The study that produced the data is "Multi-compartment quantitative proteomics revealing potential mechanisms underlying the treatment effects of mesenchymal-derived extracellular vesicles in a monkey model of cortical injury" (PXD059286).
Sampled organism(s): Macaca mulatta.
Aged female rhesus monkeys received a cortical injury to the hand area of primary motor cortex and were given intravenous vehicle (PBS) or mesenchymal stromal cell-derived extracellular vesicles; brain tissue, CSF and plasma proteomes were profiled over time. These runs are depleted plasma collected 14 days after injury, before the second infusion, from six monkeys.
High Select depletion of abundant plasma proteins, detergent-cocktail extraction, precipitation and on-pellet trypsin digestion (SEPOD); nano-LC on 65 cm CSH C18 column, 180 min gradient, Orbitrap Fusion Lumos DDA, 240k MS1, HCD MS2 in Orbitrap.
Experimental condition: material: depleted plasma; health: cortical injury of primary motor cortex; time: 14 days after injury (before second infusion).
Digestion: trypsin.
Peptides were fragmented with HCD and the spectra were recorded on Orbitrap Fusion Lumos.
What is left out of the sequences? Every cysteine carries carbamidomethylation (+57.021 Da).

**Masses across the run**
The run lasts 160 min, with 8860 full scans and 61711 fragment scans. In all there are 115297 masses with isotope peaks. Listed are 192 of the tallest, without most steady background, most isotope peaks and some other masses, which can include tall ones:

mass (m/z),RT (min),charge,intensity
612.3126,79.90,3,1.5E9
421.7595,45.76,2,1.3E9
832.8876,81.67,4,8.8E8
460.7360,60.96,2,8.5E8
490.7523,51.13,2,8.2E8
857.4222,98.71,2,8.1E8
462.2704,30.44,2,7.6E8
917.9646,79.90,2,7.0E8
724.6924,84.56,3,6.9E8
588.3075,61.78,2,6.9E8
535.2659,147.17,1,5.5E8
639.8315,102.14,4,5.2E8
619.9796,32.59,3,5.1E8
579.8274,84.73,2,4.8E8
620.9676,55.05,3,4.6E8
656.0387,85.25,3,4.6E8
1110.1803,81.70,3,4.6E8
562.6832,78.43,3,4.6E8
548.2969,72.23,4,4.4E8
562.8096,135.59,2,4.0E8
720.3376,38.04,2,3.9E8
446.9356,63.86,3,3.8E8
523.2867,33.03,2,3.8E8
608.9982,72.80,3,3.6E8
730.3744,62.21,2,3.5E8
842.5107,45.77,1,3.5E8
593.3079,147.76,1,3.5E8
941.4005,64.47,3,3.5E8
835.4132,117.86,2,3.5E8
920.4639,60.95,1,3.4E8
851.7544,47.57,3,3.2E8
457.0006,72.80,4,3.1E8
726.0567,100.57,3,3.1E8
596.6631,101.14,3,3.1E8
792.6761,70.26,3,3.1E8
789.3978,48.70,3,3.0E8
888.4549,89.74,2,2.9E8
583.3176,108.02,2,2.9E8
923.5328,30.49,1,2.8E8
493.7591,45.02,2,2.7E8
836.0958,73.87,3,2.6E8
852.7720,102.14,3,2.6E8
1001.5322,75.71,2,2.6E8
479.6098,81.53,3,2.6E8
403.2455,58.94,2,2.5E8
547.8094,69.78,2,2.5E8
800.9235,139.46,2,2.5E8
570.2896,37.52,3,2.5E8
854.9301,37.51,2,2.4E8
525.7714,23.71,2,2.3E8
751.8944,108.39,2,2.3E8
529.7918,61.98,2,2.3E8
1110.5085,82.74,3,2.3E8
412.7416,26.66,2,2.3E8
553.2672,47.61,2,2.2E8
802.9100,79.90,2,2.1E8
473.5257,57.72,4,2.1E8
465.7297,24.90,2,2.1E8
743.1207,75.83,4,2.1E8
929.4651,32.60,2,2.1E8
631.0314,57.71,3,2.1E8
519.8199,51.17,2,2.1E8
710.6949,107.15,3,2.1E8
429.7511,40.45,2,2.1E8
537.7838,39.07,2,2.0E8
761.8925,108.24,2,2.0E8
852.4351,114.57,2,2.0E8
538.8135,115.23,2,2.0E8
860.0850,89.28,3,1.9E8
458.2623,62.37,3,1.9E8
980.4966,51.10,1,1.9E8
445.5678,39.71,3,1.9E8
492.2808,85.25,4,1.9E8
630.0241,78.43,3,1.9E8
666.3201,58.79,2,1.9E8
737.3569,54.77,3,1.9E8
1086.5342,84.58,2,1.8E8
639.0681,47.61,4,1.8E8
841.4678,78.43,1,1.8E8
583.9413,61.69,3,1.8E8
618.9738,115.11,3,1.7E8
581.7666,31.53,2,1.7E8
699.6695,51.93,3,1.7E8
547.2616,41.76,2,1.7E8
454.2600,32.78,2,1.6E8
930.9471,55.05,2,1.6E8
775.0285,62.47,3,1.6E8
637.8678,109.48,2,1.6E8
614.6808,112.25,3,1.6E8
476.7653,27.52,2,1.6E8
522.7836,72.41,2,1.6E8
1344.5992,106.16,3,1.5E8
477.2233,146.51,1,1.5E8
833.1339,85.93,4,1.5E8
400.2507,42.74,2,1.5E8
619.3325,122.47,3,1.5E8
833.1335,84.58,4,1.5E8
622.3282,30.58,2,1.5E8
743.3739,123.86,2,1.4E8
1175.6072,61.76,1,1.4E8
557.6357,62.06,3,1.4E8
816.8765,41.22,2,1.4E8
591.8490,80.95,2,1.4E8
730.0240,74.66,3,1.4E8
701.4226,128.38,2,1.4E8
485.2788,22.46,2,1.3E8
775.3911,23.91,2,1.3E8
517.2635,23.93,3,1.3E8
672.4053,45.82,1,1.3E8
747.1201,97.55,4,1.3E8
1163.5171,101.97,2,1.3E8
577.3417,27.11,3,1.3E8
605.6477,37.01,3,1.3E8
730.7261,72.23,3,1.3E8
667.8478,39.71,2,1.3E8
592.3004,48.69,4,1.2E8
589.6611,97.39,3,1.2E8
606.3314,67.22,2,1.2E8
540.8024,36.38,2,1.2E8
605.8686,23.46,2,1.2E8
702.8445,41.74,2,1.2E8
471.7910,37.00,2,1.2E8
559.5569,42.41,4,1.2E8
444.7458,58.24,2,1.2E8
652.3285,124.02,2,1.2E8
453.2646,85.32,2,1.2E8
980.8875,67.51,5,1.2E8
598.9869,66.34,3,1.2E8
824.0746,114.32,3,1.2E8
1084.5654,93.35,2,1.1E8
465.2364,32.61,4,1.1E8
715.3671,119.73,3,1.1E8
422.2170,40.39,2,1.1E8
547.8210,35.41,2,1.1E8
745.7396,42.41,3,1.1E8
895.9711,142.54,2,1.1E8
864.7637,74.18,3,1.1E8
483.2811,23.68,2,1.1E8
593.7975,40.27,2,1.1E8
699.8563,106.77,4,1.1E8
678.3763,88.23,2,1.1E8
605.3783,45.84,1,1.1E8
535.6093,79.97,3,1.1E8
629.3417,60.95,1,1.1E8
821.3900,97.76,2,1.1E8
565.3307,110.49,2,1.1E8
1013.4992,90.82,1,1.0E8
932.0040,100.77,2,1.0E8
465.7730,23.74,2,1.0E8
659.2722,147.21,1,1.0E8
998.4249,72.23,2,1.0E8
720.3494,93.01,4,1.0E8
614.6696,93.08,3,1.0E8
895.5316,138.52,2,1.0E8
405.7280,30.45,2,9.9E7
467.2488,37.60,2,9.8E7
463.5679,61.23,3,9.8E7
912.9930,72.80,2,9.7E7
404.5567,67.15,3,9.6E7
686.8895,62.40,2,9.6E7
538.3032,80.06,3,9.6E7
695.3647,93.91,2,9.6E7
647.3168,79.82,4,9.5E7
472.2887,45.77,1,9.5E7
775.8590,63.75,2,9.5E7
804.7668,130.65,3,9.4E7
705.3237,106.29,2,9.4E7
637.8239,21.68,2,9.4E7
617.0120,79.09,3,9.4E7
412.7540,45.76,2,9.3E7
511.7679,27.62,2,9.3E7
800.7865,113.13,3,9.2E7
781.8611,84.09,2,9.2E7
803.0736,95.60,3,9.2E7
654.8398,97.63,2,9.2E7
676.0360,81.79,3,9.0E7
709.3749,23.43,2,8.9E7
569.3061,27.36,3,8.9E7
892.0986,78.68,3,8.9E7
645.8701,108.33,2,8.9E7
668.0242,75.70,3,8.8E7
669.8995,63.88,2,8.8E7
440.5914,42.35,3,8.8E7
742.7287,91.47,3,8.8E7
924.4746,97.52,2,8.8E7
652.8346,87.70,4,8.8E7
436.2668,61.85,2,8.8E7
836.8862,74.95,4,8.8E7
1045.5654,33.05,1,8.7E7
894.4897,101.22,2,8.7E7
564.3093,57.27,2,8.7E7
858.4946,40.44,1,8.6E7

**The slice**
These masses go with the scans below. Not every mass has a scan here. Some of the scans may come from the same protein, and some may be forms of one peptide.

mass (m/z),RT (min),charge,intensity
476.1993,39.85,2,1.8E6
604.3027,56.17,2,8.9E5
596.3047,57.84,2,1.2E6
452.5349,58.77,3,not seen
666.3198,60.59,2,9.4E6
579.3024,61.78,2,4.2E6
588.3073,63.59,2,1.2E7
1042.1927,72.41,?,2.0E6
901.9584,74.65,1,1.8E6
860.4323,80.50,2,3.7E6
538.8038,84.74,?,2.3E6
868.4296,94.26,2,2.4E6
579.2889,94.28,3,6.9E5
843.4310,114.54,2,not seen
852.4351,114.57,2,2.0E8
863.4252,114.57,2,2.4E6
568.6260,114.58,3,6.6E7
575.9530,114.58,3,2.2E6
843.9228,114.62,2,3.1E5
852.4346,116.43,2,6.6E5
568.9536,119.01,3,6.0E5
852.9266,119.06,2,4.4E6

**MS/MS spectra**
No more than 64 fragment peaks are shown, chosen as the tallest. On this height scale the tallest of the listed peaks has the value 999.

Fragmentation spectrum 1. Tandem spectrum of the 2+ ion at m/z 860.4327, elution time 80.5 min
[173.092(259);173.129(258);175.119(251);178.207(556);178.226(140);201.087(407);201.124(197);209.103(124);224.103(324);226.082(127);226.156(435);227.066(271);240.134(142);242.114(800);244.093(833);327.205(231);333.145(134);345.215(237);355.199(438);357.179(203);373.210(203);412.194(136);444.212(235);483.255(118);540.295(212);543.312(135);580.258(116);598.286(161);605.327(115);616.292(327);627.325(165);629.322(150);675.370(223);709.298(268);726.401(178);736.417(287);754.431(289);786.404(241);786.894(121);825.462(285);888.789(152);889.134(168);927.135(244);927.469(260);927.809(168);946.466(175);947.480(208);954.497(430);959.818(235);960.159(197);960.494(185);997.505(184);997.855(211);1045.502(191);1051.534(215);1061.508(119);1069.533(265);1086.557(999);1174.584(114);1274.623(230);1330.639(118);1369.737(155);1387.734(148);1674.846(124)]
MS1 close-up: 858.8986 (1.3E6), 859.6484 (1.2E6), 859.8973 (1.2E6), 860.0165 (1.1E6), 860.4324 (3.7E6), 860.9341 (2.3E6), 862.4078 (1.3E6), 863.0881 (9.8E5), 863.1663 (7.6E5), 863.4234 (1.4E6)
Assignments:
333.145: y3 +AEN
675.370: y6 +KTI
173.092: b2 +AT
373.210: b4 +SI
616.292: b6 +QD
1045.502: b9 +W(ox)VQ
1274.623: b11 +KT
1387.734: b12 +I
244.093: y2-H2O
786.404: y7-NH3
1086.557: y9-H2O
1330.639: y11-NH3
242.114: b3-H2O
355.199: b4-H2O
483.255: b5-H2O
598.286: b6-H2O
1369.737: b12-H2O
345.215: a4
357.179: int IQD
444.212: int SIQD
First choice: ATSIQDW(ox)VQKTIAEN
Certainty: 40%
Other possibilities: nothing close
Protein: Haptoglobin (HP, H9Z8D4), if the peptide is right

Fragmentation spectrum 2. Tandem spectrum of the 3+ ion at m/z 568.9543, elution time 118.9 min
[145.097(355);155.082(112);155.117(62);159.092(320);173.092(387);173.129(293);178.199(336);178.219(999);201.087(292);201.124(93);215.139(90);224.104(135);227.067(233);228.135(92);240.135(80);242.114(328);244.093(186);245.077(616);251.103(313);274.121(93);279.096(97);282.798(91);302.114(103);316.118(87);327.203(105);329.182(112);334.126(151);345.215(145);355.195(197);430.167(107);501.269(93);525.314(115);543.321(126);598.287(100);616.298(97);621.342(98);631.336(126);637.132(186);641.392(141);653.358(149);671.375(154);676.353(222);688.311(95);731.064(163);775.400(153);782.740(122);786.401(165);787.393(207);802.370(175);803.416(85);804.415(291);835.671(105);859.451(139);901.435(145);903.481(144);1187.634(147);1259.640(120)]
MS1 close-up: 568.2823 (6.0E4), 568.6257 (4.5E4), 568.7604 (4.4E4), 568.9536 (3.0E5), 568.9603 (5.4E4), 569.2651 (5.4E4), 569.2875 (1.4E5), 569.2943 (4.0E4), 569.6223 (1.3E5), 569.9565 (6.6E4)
Assignments:
334.126: y3 +AEN(deam)
676.353: y6 +KTI
804.415: y7 +Q
903.481: y8 +V
173.092: b2 +AT
501.269: b5 +SIQ
616.298: b6 +D
802.370: b7 +W
901.435: b8 +V
786.401: b14(2+)
245.077: y2-H2O
316.118: y3-H2O
787.393: y7-NH3
155.082: b2-H2O
242.114: b3-H2O
355.195: b4-H2O
598.287: b6-H2O
145.097: a2
173.129: int SI-CO
201.087: int AE
201.124: int SI
215.139: int TI
228.135: int VQ
244.093: int QD
274.121: int DW-CO
302.114: int DW
329.182: int SIQ
159.092: imm. W
First choice: ATSIQDWVQKTIAEN(deam)
Certainty: 90%
Other possibilities: nothing close
Protein: Haptoglobin (HP, H9Z8D4)

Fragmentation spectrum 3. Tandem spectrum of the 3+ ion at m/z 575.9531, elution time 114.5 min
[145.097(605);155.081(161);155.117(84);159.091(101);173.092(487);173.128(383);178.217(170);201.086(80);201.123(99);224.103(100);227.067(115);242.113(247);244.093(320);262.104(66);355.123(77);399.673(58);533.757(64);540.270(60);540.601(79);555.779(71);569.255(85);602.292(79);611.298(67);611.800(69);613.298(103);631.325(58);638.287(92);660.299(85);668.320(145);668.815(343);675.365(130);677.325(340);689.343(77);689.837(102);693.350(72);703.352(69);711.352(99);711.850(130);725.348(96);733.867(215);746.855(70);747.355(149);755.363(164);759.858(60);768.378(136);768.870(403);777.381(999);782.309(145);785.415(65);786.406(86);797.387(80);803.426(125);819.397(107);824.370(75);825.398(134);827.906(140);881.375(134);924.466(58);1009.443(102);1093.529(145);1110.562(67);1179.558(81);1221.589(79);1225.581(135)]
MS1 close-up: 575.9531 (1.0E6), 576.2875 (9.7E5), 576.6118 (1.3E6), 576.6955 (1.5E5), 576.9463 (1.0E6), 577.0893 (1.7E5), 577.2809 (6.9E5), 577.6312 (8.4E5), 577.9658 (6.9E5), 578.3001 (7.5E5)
Assignments: no assignments
First choice: unidentified

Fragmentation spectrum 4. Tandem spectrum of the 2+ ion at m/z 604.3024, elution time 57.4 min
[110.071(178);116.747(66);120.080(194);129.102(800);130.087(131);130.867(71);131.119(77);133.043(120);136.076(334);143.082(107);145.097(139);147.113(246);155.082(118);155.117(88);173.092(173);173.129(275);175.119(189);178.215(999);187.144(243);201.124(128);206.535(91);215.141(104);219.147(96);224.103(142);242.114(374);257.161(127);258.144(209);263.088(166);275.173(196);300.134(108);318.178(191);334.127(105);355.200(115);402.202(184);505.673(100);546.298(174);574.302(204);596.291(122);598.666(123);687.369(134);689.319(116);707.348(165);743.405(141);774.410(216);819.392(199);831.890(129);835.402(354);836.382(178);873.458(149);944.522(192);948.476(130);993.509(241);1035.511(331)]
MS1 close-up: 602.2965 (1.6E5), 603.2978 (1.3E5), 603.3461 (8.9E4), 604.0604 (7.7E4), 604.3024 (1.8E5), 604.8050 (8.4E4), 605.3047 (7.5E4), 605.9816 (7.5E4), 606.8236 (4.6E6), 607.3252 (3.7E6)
Assignments:
147.113: y1 +K
275.173: y2 +Q
707.348: y5 +DW(diox)V
835.402: y6 +Q
948.476: y7 +I
1035.511: y8 +S
173.092: b2 +AT
129.102: y1-H2O
130.087: y1-NH3
257.161: y2-H2O
258.144: y2-NH3
574.302: y4-H2O
689.319: y5-H2O
155.082: b2-H2O
242.114: b3-H2O
355.200: b4-H2O
145.097: a2
First choice: ATSIQDW(diox)VQK
Certainty: 85%
Other possibilities: nothing close
Protein: Haptoglobin (HP, H9Z8D4)

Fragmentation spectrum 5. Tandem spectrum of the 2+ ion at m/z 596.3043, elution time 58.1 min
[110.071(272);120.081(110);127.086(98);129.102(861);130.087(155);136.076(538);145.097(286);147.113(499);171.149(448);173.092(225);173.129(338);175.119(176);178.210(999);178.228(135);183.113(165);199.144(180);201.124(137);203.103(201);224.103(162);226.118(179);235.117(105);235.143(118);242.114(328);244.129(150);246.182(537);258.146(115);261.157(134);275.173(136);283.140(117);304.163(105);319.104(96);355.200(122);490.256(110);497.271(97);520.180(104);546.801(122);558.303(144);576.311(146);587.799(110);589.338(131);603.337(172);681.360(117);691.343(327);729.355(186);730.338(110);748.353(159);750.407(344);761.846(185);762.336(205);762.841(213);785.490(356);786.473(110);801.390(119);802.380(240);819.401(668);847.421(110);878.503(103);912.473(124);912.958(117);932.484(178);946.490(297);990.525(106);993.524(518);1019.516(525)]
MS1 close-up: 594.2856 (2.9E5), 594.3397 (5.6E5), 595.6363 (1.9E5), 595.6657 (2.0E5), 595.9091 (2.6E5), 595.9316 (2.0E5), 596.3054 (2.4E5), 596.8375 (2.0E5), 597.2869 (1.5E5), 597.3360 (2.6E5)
Against scan 4, the neutral mass is about 16.00 Da lighter. Shared peaks include that scan's b2, y1 and y2. Moved by the same mass: scan 4's y5 to 691.343, y6 to 819.401, y7 to 932.484, y8 to 1019.516.
Assignments:
147.113: y1 +K
275.173: y2 +Q
576.311: y4 +W(ox)V
691.343: y5 +D
819.401: y6 +Q
932.484: y7 +I
1019.516: y8 +S
173.092: b2 +AT
129.102: y1-H2O
130.087: y1-NH3
258.146: y2-NH3
558.303: y4-H2O
801.390: y6-H2O
802.380: y6-NH3
242.114: b3-H2O
355.200: b4-H2O
145.097: a2
First choice: ATSIQDW(ox)VQK
Certainty: 75%
Other possibilities: nothing close
Protein: Haptoglobin (HP, H9Z8D4), if the peptide is right

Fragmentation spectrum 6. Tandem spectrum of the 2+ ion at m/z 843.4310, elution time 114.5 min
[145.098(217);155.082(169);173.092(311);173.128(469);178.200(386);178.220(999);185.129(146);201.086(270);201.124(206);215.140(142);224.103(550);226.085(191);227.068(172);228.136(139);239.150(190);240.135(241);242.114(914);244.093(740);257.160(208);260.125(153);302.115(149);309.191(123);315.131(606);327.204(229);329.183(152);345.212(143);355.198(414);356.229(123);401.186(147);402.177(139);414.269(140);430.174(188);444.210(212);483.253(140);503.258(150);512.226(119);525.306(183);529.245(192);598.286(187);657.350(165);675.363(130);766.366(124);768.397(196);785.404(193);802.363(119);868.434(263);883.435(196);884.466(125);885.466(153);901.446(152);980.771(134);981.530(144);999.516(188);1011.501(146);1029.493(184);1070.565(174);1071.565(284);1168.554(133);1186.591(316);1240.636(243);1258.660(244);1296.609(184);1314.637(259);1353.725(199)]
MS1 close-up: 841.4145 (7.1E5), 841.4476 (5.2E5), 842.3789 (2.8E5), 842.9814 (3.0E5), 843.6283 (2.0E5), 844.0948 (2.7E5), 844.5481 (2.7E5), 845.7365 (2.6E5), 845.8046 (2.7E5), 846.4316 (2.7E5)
Against scan 2, the neutral mass is about 18.99 Da lighter. Shared peaks include that scan's b2, b7 and b8. Moved by the same mass: that scan's y3 to 315.131, y6 to 657.350, y7 to 785.404.
Assignments:
244.093: y2 +E(-h2o)N
315.131: y3 +A
657.350: y6 +KTI
785.404: y7 +Q
884.466: y8 +V
1070.565: y9 +W
173.092: b2 +AT
260.125: b3 +S
802.363: b7
901.446: b8 +V
1029.493: b9 +Q
1258.660: b11 +KT
226.085: y2-H2O
227.068: y2-NH3
512.226: y5-NH3
768.397: y7-NH3
1168.554: y10-NH3
1296.609: y11-NH3
155.082: b2-H2O
242.114: b3-H2O
355.198: b4-H2O
483.253: b5-H2O
598.286: b6-H2O
883.435: b8-H2O
1011.501: b9-H2O
1240.636: b11-H2O
1353.725: b12-H2O
145.098: a2
173.128: int SI-CO
185.129: int IA
201.124: int SI
215.140: int TI
228.136: int VQ
257.160: int QK
302.115: int DW
329.183: int SIQ
356.229: int VQK
401.186: int DWV
414.269: int KTIA
430.174: int QDW
444.210: int SIQD
First choice: ATSIQDWVQKTIAE(-h2o)N
Certainty: 85%
Other possibilities: nothing close
Protein: Haptoglobin (HP, H9Z8D4)

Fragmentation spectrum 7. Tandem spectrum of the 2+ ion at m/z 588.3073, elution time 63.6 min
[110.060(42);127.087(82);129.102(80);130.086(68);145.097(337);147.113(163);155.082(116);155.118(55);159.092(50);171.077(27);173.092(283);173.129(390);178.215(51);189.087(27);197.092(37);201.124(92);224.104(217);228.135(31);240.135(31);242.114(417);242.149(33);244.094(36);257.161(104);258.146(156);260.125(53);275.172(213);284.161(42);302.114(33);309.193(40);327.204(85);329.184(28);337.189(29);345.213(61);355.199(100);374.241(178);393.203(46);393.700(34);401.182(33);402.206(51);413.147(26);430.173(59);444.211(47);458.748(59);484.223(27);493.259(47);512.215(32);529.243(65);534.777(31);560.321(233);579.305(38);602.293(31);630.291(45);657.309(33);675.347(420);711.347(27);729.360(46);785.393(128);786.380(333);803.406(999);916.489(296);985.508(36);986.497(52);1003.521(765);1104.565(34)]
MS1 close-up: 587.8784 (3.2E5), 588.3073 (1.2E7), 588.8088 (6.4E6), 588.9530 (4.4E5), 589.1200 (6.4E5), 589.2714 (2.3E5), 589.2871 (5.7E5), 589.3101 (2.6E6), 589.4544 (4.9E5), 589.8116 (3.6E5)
Relative to scan 4, the neutral mass is about 31.99 Da lighter. Shared peaks include that scan's b2, y1 and y2. Moved by the same mass: scan 4's y5 to 675.347, y6 to 803.406, y7 to 916.489, y8 to 1003.521.
Assignments:
147.113: y1 +K
275.172: y2 +Q
374.241: y3 +V
560.321: y4 +W
675.347: y5 +D
803.406: y6 +Q
402.206: y6(2+)
916.489: y7 +I
458.748: y7(2+)
1003.521: y8 +S
1104.565: y9 +T
173.092: b2 +AT
260.125: b3 +S
129.102: y1-H2O
130.086: y1-NH3
257.161: y2-H2O
258.146: y2-NH3
785.393: y6-H2O
786.380: y6-NH3
393.203: y6-H2O(2+)
985.508: y8-H2O
986.497: y8-NH3
493.259: y8-H2O(2+)
155.082: b2-H2O
242.114: b3-H2O
355.199: b4-H2O
145.097: a2
579.305: precursor-H2O(2+)
171.077: int TS-H2O
173.129: int SI-CO
189.087: int TS
201.124: int SI
228.135: int VQ
242.149: int IQ
244.094: int QD
302.114: int DW
329.184: int SIQ
401.182: int DWV
430.173: int QDW
444.211: int SIQD
529.243: int QDWV
159.092: imm. W
First choice: ATSIQDWVQK
Certainty: 99%
Other possibilities: nothing close
Protein: Haptoglobin (HP, H9Z8D4)

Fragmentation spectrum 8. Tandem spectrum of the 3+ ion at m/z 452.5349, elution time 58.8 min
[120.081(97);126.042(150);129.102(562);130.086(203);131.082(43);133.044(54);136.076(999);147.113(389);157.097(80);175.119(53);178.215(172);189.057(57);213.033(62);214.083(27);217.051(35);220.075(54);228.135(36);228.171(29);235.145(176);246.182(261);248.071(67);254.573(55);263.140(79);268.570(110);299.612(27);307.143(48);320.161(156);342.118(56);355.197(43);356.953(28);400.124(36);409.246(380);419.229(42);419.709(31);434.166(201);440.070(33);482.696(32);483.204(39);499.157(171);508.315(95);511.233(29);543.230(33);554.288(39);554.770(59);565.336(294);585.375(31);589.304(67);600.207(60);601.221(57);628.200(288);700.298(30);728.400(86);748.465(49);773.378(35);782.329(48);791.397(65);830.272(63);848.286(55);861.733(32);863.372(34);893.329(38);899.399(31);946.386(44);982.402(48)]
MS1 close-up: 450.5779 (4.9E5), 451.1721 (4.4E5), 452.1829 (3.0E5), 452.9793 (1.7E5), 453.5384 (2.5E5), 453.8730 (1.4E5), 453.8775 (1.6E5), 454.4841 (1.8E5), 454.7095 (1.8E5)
Assignments:
147.113: y1 +K
246.182: y2 +V
409.246: y3 +Y
508.315: y4 +V
565.336: y5 +G
728.400: y6 +Y
554.770: y10(2+)
248.071: b2 +SC
628.200: b6
848.286: b8 +YG
129.102: y1-H2O
130.086: y1-NH3
228.171: y2-H2O
830.272: b8-H2O
220.075: a2
600.207: a6
157.097: int GV
228.135: int GVA
235.145: int VY-CO
263.140: int VY
320.161: int YGV
419.229: int GVYV
133.044: imm. C(cam)
136.076: imm. Y
First choice: SCGVAEYGVYVK with an aluminium ion in place of three protons (+23.958 Da); the site is not settled
Certainty: 90%
Other possibilities: nothing close
Protein: Haptoglobin (HP, H9Z8D4)

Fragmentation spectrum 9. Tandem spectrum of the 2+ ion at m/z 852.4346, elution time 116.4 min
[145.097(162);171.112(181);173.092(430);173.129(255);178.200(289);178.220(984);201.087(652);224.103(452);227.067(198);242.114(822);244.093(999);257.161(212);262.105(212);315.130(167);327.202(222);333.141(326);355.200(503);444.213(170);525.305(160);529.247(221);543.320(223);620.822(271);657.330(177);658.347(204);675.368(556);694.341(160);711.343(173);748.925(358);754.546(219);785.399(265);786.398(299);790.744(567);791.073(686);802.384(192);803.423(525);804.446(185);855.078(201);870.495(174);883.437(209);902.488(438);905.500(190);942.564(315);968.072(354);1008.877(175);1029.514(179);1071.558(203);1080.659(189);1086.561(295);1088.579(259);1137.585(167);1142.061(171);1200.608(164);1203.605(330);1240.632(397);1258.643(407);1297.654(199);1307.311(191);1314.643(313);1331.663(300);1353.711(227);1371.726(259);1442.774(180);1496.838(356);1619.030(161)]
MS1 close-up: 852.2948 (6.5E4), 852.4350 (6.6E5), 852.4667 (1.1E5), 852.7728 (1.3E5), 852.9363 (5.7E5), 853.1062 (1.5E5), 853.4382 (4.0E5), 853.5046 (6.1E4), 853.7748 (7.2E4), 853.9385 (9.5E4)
Compared with scan 2, the neutral mass is about 0.99 Da lighter. The peaks in common include that scan's b2, b7 and b14(2+). Moved by the same mass: scan 2's y3 to 333.141, y6 to 675.368, y7 to 803.423, y8 to 902.488.
Assignments:
262.105: y2 +EN
333.141: y3 +A
675.368: y6 +KTI
803.423: y7 +Q
902.488: y8 +V
1088.579: y9 +W
1203.605: y10 +D
1331.663: y11 +Q
173.092: b2 +AT
802.384: b7
1029.514: b9 +VQ
1258.643: b11 +KT
1371.726: b12 +I
1442.774: b13 +A
786.398: b14(2+) +E
244.093: y2-H2O
315.130: y3-H2O
658.347: y6-NH3
1071.558: y9-NH3
1314.643: y11-NH3
657.330: y11-H2O(2+)
242.114: b3-H2O
355.200: b4-H2O
883.437: b8-H2O
1240.632: b11-H2O
620.822: b11-H2O(2+)
1353.711: b12-H2O
145.097: a2
201.087: int AE
257.161: int QK
First choice: ATSIQDWVQKTIAEN
Certainty: 99%
Other possibilities: nothing close
Protein: Haptoglobin (HP, H9Z8D4)

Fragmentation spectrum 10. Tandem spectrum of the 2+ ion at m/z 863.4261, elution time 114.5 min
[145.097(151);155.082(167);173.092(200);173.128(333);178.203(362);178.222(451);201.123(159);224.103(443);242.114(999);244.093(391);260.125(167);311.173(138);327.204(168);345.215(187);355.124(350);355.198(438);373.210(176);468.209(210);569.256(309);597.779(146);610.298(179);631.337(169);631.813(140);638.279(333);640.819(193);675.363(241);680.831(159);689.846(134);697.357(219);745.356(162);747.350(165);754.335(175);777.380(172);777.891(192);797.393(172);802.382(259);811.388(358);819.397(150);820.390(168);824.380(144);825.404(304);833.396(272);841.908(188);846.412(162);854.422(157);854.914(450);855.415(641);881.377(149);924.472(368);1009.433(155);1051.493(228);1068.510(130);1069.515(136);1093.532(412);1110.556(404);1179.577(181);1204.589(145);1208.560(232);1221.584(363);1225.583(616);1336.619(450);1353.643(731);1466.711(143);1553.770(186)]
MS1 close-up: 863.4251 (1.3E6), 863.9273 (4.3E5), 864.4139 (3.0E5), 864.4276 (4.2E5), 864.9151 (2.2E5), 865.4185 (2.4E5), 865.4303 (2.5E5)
Compared with scan 9, the neutral mass is about 21.98 Da heavier. The peaks in common include that scan's b2 and b7. Shifted by that mass, divided by the ion's charge: that scan's b14(2+) to 797.393, y3 to 355.124, y6 to 697.357, y7 to 825.404, y8 to 924.472.
Assignments:
355.124: y3 +AE(na)N
468.209: y4 +I
569.256: y5 +T
697.357: y6 +K
825.404: y7 +Q
924.472: y8 +V
1110.556: y9 +W
1225.583: y10 +D
1353.643: y11 +Q
1466.711: y12 +I
1553.770: y13 +S
777.380: y13(2+)
173.092: b2 +AT
260.125: b3 +S
373.210: b4 +I
802.382: b7 +QDW
797.393: b14(2+)
1093.532: y9-NH3
1208.560: y10-NH3
1336.619: y11-NH3
819.397: y14-NH3(2+)
155.082: b2-H2O
242.114: b3-H2O
355.198: b4-H2O
145.097: a2
345.215: a4
854.422: precursor-H2O(2+)
854.914: precursor-NH3(2+)
173.128: int SI-CO
201.123: int SI
244.093: int QD
855.415: precursor-NH3(2+) M+1
First choice: ATSIQDWVQKTIAEN, carrying a sodium ion in place of a proton (+21.982 Da) at an undetermined site
Certainty: 90%
Other possibilities: nothing close
Protein: Haptoglobin (HP, H9Z8D4)

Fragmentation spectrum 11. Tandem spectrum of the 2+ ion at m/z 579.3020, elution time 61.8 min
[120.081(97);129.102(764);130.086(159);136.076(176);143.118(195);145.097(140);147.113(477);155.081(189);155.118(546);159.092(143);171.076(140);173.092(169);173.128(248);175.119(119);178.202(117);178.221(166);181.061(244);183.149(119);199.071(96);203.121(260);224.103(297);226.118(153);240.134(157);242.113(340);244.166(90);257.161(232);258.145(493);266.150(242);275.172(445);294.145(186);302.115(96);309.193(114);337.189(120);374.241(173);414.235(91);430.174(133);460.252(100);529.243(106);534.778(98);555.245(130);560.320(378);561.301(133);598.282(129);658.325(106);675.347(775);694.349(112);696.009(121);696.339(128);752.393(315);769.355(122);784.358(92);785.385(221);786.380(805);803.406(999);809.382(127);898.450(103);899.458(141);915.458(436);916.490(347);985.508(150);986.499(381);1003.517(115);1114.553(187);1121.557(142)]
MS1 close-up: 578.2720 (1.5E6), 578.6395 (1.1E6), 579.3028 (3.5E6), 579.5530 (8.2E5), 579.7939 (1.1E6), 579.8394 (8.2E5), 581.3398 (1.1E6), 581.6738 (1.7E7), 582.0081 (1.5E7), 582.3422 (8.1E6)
Relative to scan 7, this peptide measures about 18.01 Da lighter. The peaks in common include that scan's b2, y1, y2, y3, y4, y5, y6 and y7. Moved by the same mass: scan 7's b3 to 242.113, y8 to 985.508.
Assignments:
147.113: y1 +K
275.172: y2 +Q
374.241: y3 +V
560.320: y4 +W
675.347: y5 +D
803.406: y6 +Q
916.490: y7 +I
985.508: y8 +S(-h2o)
173.092: b2 +AT
242.113: b3 +S(-h2o)
598.282: b6 +IQD
784.358: b7 +W
129.102: y1-H2O
130.086: y1-NH3
257.161: y2-H2O
258.145: y2-NH3
658.325: y5-NH3
786.380: y6-NH3
899.458: y7-NH3
534.778: y9-H2O(2+)
155.081: b2-H2O
224.103: b3-H2O
337.189: b4-H2O
145.097: a2
171.076: int TS(-h2o)
302.115: int DW
430.174: int QDW
529.243: int QDWV
159.092: imm. W
First choice: ATS(-h2o)IQDWVQK
Certainty: 80%
Other possibilities: AT(-h2o)SIQDWVQK - 10%
The fragments leave the site open.
Protein: Haptoglobin (HP, H9Z8D4)

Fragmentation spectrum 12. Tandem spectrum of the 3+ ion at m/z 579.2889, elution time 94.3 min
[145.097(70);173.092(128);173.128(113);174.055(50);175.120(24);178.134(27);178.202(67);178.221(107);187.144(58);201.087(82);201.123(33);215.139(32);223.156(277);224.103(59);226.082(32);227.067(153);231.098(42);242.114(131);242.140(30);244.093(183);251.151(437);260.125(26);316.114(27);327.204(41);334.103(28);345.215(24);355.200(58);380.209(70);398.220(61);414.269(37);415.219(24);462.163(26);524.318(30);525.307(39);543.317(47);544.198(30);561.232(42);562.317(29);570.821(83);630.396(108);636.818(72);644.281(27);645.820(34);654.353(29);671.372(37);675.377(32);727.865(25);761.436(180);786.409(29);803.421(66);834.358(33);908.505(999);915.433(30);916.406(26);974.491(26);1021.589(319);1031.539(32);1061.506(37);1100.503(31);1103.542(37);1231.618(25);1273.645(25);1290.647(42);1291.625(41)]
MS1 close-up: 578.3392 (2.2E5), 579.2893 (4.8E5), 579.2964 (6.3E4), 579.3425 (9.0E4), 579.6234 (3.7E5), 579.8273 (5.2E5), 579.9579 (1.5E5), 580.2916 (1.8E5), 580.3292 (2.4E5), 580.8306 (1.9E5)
Assignments:
675.377: y6
803.421: y7 +Q
173.092: b2 +AT
260.125: b3 +S
834.358: b7
1061.506: b9 +VQ
1290.647: b11 +KT
645.820: b11(2+)
244.093: y2-H2O
316.114: y3-NH3
786.409: y7-NH3
1103.542: y9-NH3
242.114: b3-H2O
355.200: b4-H2O
915.433: b8-H2O
916.406: b8-NH3
636.818: b11-H2O(2+)
145.097: a2
414.269: int KTIA
415.219: int TIAE
462.163: int QDW(diox)
561.232: int QDW(diox)V
First choice: ATSIQDW(diox)VQKTIAEN
Certainty: 40%
Other possibilities: nothing close
Protein: Haptoglobin (HP, H9Z8D4), if the peptide is right

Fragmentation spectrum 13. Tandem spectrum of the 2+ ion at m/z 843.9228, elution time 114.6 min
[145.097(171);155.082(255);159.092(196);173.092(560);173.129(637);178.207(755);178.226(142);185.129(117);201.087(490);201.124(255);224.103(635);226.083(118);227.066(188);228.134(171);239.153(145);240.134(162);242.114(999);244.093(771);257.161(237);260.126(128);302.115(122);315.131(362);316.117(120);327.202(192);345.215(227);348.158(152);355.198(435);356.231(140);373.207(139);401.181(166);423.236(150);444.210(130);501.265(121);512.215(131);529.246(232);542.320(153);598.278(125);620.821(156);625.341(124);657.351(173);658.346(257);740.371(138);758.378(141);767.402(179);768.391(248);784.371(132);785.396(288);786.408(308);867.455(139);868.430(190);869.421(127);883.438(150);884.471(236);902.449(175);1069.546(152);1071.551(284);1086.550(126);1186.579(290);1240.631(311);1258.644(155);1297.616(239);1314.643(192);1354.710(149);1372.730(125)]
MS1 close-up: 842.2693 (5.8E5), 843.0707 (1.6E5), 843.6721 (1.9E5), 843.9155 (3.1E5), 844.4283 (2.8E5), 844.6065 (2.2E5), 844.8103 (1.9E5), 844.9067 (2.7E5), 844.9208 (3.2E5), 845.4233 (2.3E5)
Assignments:
316.117: y3 +AEN(-nh3)
658.346: y6 +KTI
786.408: y7 +Q
1071.551: y9 +WV
1186.579: y10 +D
1314.643: y11 +Q
173.092: b2 +AT
260.126: b3 +S
373.207: b4 +I
501.265: b5 +Q
1258.644: b11
227.066: y2-H2O
768.391: y7-H2O
867.455: y8-H2O
868.430: y8-NH3
1297.616: y11-NH3
155.082: b2-H2O
242.114: b3-H2O
355.198: b4-H2O
598.278: b6-H2O
784.371: b7-H2O
883.438: b8-H2O
1240.631: b11-H2O
620.821: b11-H2O(2+)
1354.710: b12-NH3
145.097: a2
345.215: a4
173.129: int SI-CO
185.129: int IA
201.087: int AE
201.124: int SI
228.134: int VQ
244.093: int QD
257.161: int QK
302.115: int DW
356.231: int VQK
401.181: int DWV
444.210: int SIQD
529.246: int QDWV
159.092: imm. W
First choice: ATSIQDWVQKTIAEN(-nh3)
Certainty: 20%
Other possibilities: ATSIQDWVQ(-nh3)KTIAEN - 5%
The fragments leave the site open.
Protein: Haptoglobin (HP, H9Z8D4), if the peptide is right

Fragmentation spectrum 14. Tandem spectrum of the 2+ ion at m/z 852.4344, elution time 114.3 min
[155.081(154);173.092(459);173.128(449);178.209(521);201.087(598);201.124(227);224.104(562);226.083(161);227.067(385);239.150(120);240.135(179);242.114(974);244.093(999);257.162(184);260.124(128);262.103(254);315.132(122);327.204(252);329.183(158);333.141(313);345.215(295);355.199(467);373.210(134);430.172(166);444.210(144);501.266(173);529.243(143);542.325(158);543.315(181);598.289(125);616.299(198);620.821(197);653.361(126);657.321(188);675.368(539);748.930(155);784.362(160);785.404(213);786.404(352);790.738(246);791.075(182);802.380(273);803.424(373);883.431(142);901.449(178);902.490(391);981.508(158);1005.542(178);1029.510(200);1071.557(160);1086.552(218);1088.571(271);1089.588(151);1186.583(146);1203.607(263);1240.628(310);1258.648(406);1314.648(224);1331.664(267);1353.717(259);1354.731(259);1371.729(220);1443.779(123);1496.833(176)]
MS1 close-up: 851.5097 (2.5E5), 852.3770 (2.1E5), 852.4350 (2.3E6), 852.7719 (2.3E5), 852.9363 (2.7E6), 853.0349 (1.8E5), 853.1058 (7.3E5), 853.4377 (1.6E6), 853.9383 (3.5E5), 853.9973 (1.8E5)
The same precursor as scan 9, but 2 min earlier. The peaks in common include scan 9's y2, y3, y6, y7, y8, y9, y10 and y11.
Assignments:
262.103: y2 +EN
333.141: y3 +A
675.368: y6 +KTI
803.424: y7 +Q
902.490: y8 +V
1088.571: y9 +W
1203.607: y10 +D
1331.664: y11 +Q
173.092: b2 +AT
260.124: b3 +S
373.210: b4 +I
501.266: b5 +Q
616.299: b6 +D
802.380: b7 +W
901.449: b8 +V
1029.510: b9 +Q
1258.648: b11 +KT
1371.729: b12 +I
786.404: b14(2+) +AE
244.093: y2-H2O
315.132: y3-H2O
785.404: y7-H2O
1071.557: y9-NH3
1186.583: y10-NH3
1314.648: y11-NH3
657.321: y11-H2O(2+)
155.081: b2-H2O
242.114: b3-H2O
355.199: b4-H2O
598.289: b6-H2O
784.362: b7-H2O
883.431: b8-H2O
1240.628: b11-H2O
620.821: b11-H2O(2+)
1353.717: b12-H2O
345.215: a4
173.128: int SI-CO
201.087: int AE
201.124: int SI
257.162: int QK
329.183: int SIQ
430.172: int QDW
444.210: int SIQD
529.243: int QDWV
1354.731: b12-H2O M+1
First choice: ATSIQDWVQKTIAEN
Certainty: 99%
Other possibilities: nothing close
Protein: Haptoglobin (HP, H9Z8D4)

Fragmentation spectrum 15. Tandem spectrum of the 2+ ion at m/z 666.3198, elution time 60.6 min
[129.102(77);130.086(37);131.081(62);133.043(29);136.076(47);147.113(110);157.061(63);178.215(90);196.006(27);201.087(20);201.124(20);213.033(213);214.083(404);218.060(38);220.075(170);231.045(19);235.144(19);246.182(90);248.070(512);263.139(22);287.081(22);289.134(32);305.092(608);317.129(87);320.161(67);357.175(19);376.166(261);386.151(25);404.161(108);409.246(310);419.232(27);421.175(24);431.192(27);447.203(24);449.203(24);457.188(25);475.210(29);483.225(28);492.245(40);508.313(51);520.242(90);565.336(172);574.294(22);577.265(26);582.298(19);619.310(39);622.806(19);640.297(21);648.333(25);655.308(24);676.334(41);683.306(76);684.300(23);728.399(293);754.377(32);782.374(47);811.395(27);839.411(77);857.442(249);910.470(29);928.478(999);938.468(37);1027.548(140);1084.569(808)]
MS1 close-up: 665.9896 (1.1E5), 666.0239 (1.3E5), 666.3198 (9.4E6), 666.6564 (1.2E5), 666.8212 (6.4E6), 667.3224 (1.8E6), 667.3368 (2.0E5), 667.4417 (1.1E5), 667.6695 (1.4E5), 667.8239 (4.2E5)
Relative to scan 8, the neutral mass is about 23.96 Da lighter. The peaks in common include that scan's b2, y1, y2, y3, y4, y5 and y6.
Assignments:
147.113: y1 +K
246.182: y2 +V
409.246: y3 +Y
508.313: y4 +V
565.336: y5 +G
728.399: y6 +Y
857.442: y7 +E
928.478: y8 +A
1027.548: y9 +V
1084.569: y10 +G
622.806: y11(2+) +C
248.070: b2 +SC
305.092: b3 +G
404.161: b4 +V
129.102: y1-H2O
130.086: y1-NH3
910.470: y8-H2O
287.081: b3-H2O
386.151: b4-H2O
457.188: b5-H2O
220.075: a2
376.166: a4
201.087: int AE
218.060: int CG
235.144: int VY-CO
263.139: int VY
317.129: int CGV
320.161: int YGV
357.175: int GVAE
419.232: int GVYV
421.175: int AEYG
449.203: int EYGV
483.225: int YGVY
133.043: imm. C(cam)
136.076: imm. Y
First choice: SCGVAEYGVYVK
Certainty: 99%
Other possibilities: nothing close
Protein: Haptoglobin (HP, H9Z8D4)

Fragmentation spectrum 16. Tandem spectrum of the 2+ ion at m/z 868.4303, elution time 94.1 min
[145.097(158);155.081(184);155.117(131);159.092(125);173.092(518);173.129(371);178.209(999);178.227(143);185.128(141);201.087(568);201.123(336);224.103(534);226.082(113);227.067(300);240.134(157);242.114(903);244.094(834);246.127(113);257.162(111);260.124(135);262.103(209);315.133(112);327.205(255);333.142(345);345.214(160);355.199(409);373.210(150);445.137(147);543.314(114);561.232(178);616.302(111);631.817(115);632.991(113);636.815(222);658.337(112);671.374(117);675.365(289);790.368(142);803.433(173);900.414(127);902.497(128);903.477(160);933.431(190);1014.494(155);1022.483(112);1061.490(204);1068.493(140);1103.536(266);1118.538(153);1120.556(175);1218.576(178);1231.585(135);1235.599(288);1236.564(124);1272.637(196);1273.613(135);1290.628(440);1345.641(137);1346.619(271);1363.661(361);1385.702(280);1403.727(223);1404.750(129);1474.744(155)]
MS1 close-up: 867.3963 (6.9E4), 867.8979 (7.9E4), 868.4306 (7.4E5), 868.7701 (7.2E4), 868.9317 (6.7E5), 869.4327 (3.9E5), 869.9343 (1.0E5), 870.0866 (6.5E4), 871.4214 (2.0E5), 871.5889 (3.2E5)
Relative to scan 9, this peptide measures about 31.99 Da heavier. Recurring here: scan 9's b2, y2, y3, y6, y7 and y8. Moved by the same mass: that scan's b9 to 1061.490, b11 to 1290.628, b12 to 1403.727, b13 to 1474.744, y9 to 1120.556.
Assignments:
262.103: y2 +EN
333.142: y3 +A
675.365: y6 +KTI
803.433: y7 +Q
902.497: y8 +V
1120.556: y9 +W(diox)
1235.599: y10 +D
1363.661: y11 +Q
173.092: b2 +AT
260.124: b3 +S
373.210: b4 +I
616.302: b6 +QD
933.431: b8 +W(diox)V
1061.490: b9 +Q
1290.628: b11 +KT
1403.727: b12 +I
1474.744: b13 +A
244.094: y2-H2O
315.133: y3-H2O
658.337: y6-NH3
1103.536: y9-NH3
1218.576: y10-NH3
1345.641: y11-H2O
1346.619: y11-NH3
155.081: b2-H2O
242.114: b3-H2O
355.199: b4-H2O
1272.637: b11-H2O
1273.613: b11-NH3
636.815: b11-H2O(2+)
1385.702: b12-H2O
145.097: a2
345.214: a4
173.129: int SI-CO
185.128: int IA
201.087: int AE
201.123: int SI
257.162: int QK
561.232: int QDW(diox)V
159.092: imm. W
First choice: ATSIQDW(diox)VQKTIAEN
Certainty: 90%
Other possibilities: nothing close
Protein: Haptoglobin (HP, H9Z8D4)

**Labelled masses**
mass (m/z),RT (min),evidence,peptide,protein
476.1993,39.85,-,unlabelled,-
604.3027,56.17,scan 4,ATSIQDW(diox)VQK,Haptoglobin (H9Z8D4)
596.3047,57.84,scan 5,ATSIQDW(ox)VQK (uncertain),"Haptoglobin (H9Z8D4), if the peptide is right"
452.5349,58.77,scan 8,SCGVAEYGVYVK + an aluminium ion in place of three protons (+23.958 Da) (site open),Haptoglobin (H9Z8D4)
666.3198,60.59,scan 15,SCGVAEYGVYVK,Haptoglobin (H9Z8D4)
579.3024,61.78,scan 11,ATS(-h2o)IQDWVQK (site uncertain),Haptoglobin (H9Z8D4)
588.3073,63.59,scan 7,ATSIQDWVQK,Haptoglobin (H9Z8D4)
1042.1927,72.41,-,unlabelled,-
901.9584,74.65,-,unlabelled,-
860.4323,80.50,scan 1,ATSIQDW(ox)VQKTIAEN (only a guess),"Haptoglobin (H9Z8D4), if the peptide is right"
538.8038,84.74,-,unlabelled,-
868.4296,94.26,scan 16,ATSIQDW(diox)VQKTIAEN,Haptoglobin (H9Z8D4)
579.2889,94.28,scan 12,ATSIQDW(diox)VQKTIAEN (only a guess),"Haptoglobin (H9Z8D4), if the peptide is right"
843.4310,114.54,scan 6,ATSIQDWVQKTIAE(-h2o)N,Haptoglobin (H9Z8D4)
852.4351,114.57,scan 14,ATSIQDWVQKTIAEN,Haptoglobin (H9Z8D4)
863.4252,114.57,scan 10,ATSIQDWVQKTIAEN with a sodium ion in place of a proton (+21.982 Da); the site is not settled,Haptoglobin (H9Z8D4)
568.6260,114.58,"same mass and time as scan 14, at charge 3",ATSIQDWVQKTIAEN,Haptoglobin (H9Z8D4)
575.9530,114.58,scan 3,unlabelled,-
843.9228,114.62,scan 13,ATSIQDWVQKTIAEN(-nh3) (only a guess),"Haptoglobin (H9Z8D4), if the peptide is right"
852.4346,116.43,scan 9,ATSIQDWVQKTIAEN,Haptoglobin (H9Z8D4)
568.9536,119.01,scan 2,ATSIQDWVQKTIAEN(deam),Haptoglobin (H9Z8D4)
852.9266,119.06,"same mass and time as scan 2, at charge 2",ATSIQDWVQKTIAEN(deam),Haptoglobin (H9Z8D4)

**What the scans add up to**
- Scans 2, 4, 6, 7, 8, 9, 10, 11, 14, 15 and 16: 3 peptides of Haptoglobin (HP, H9Z8D4). These scans cover residues 321-347 of its 347 residues. Scans 1, 5, 12 and 13 may belong here too.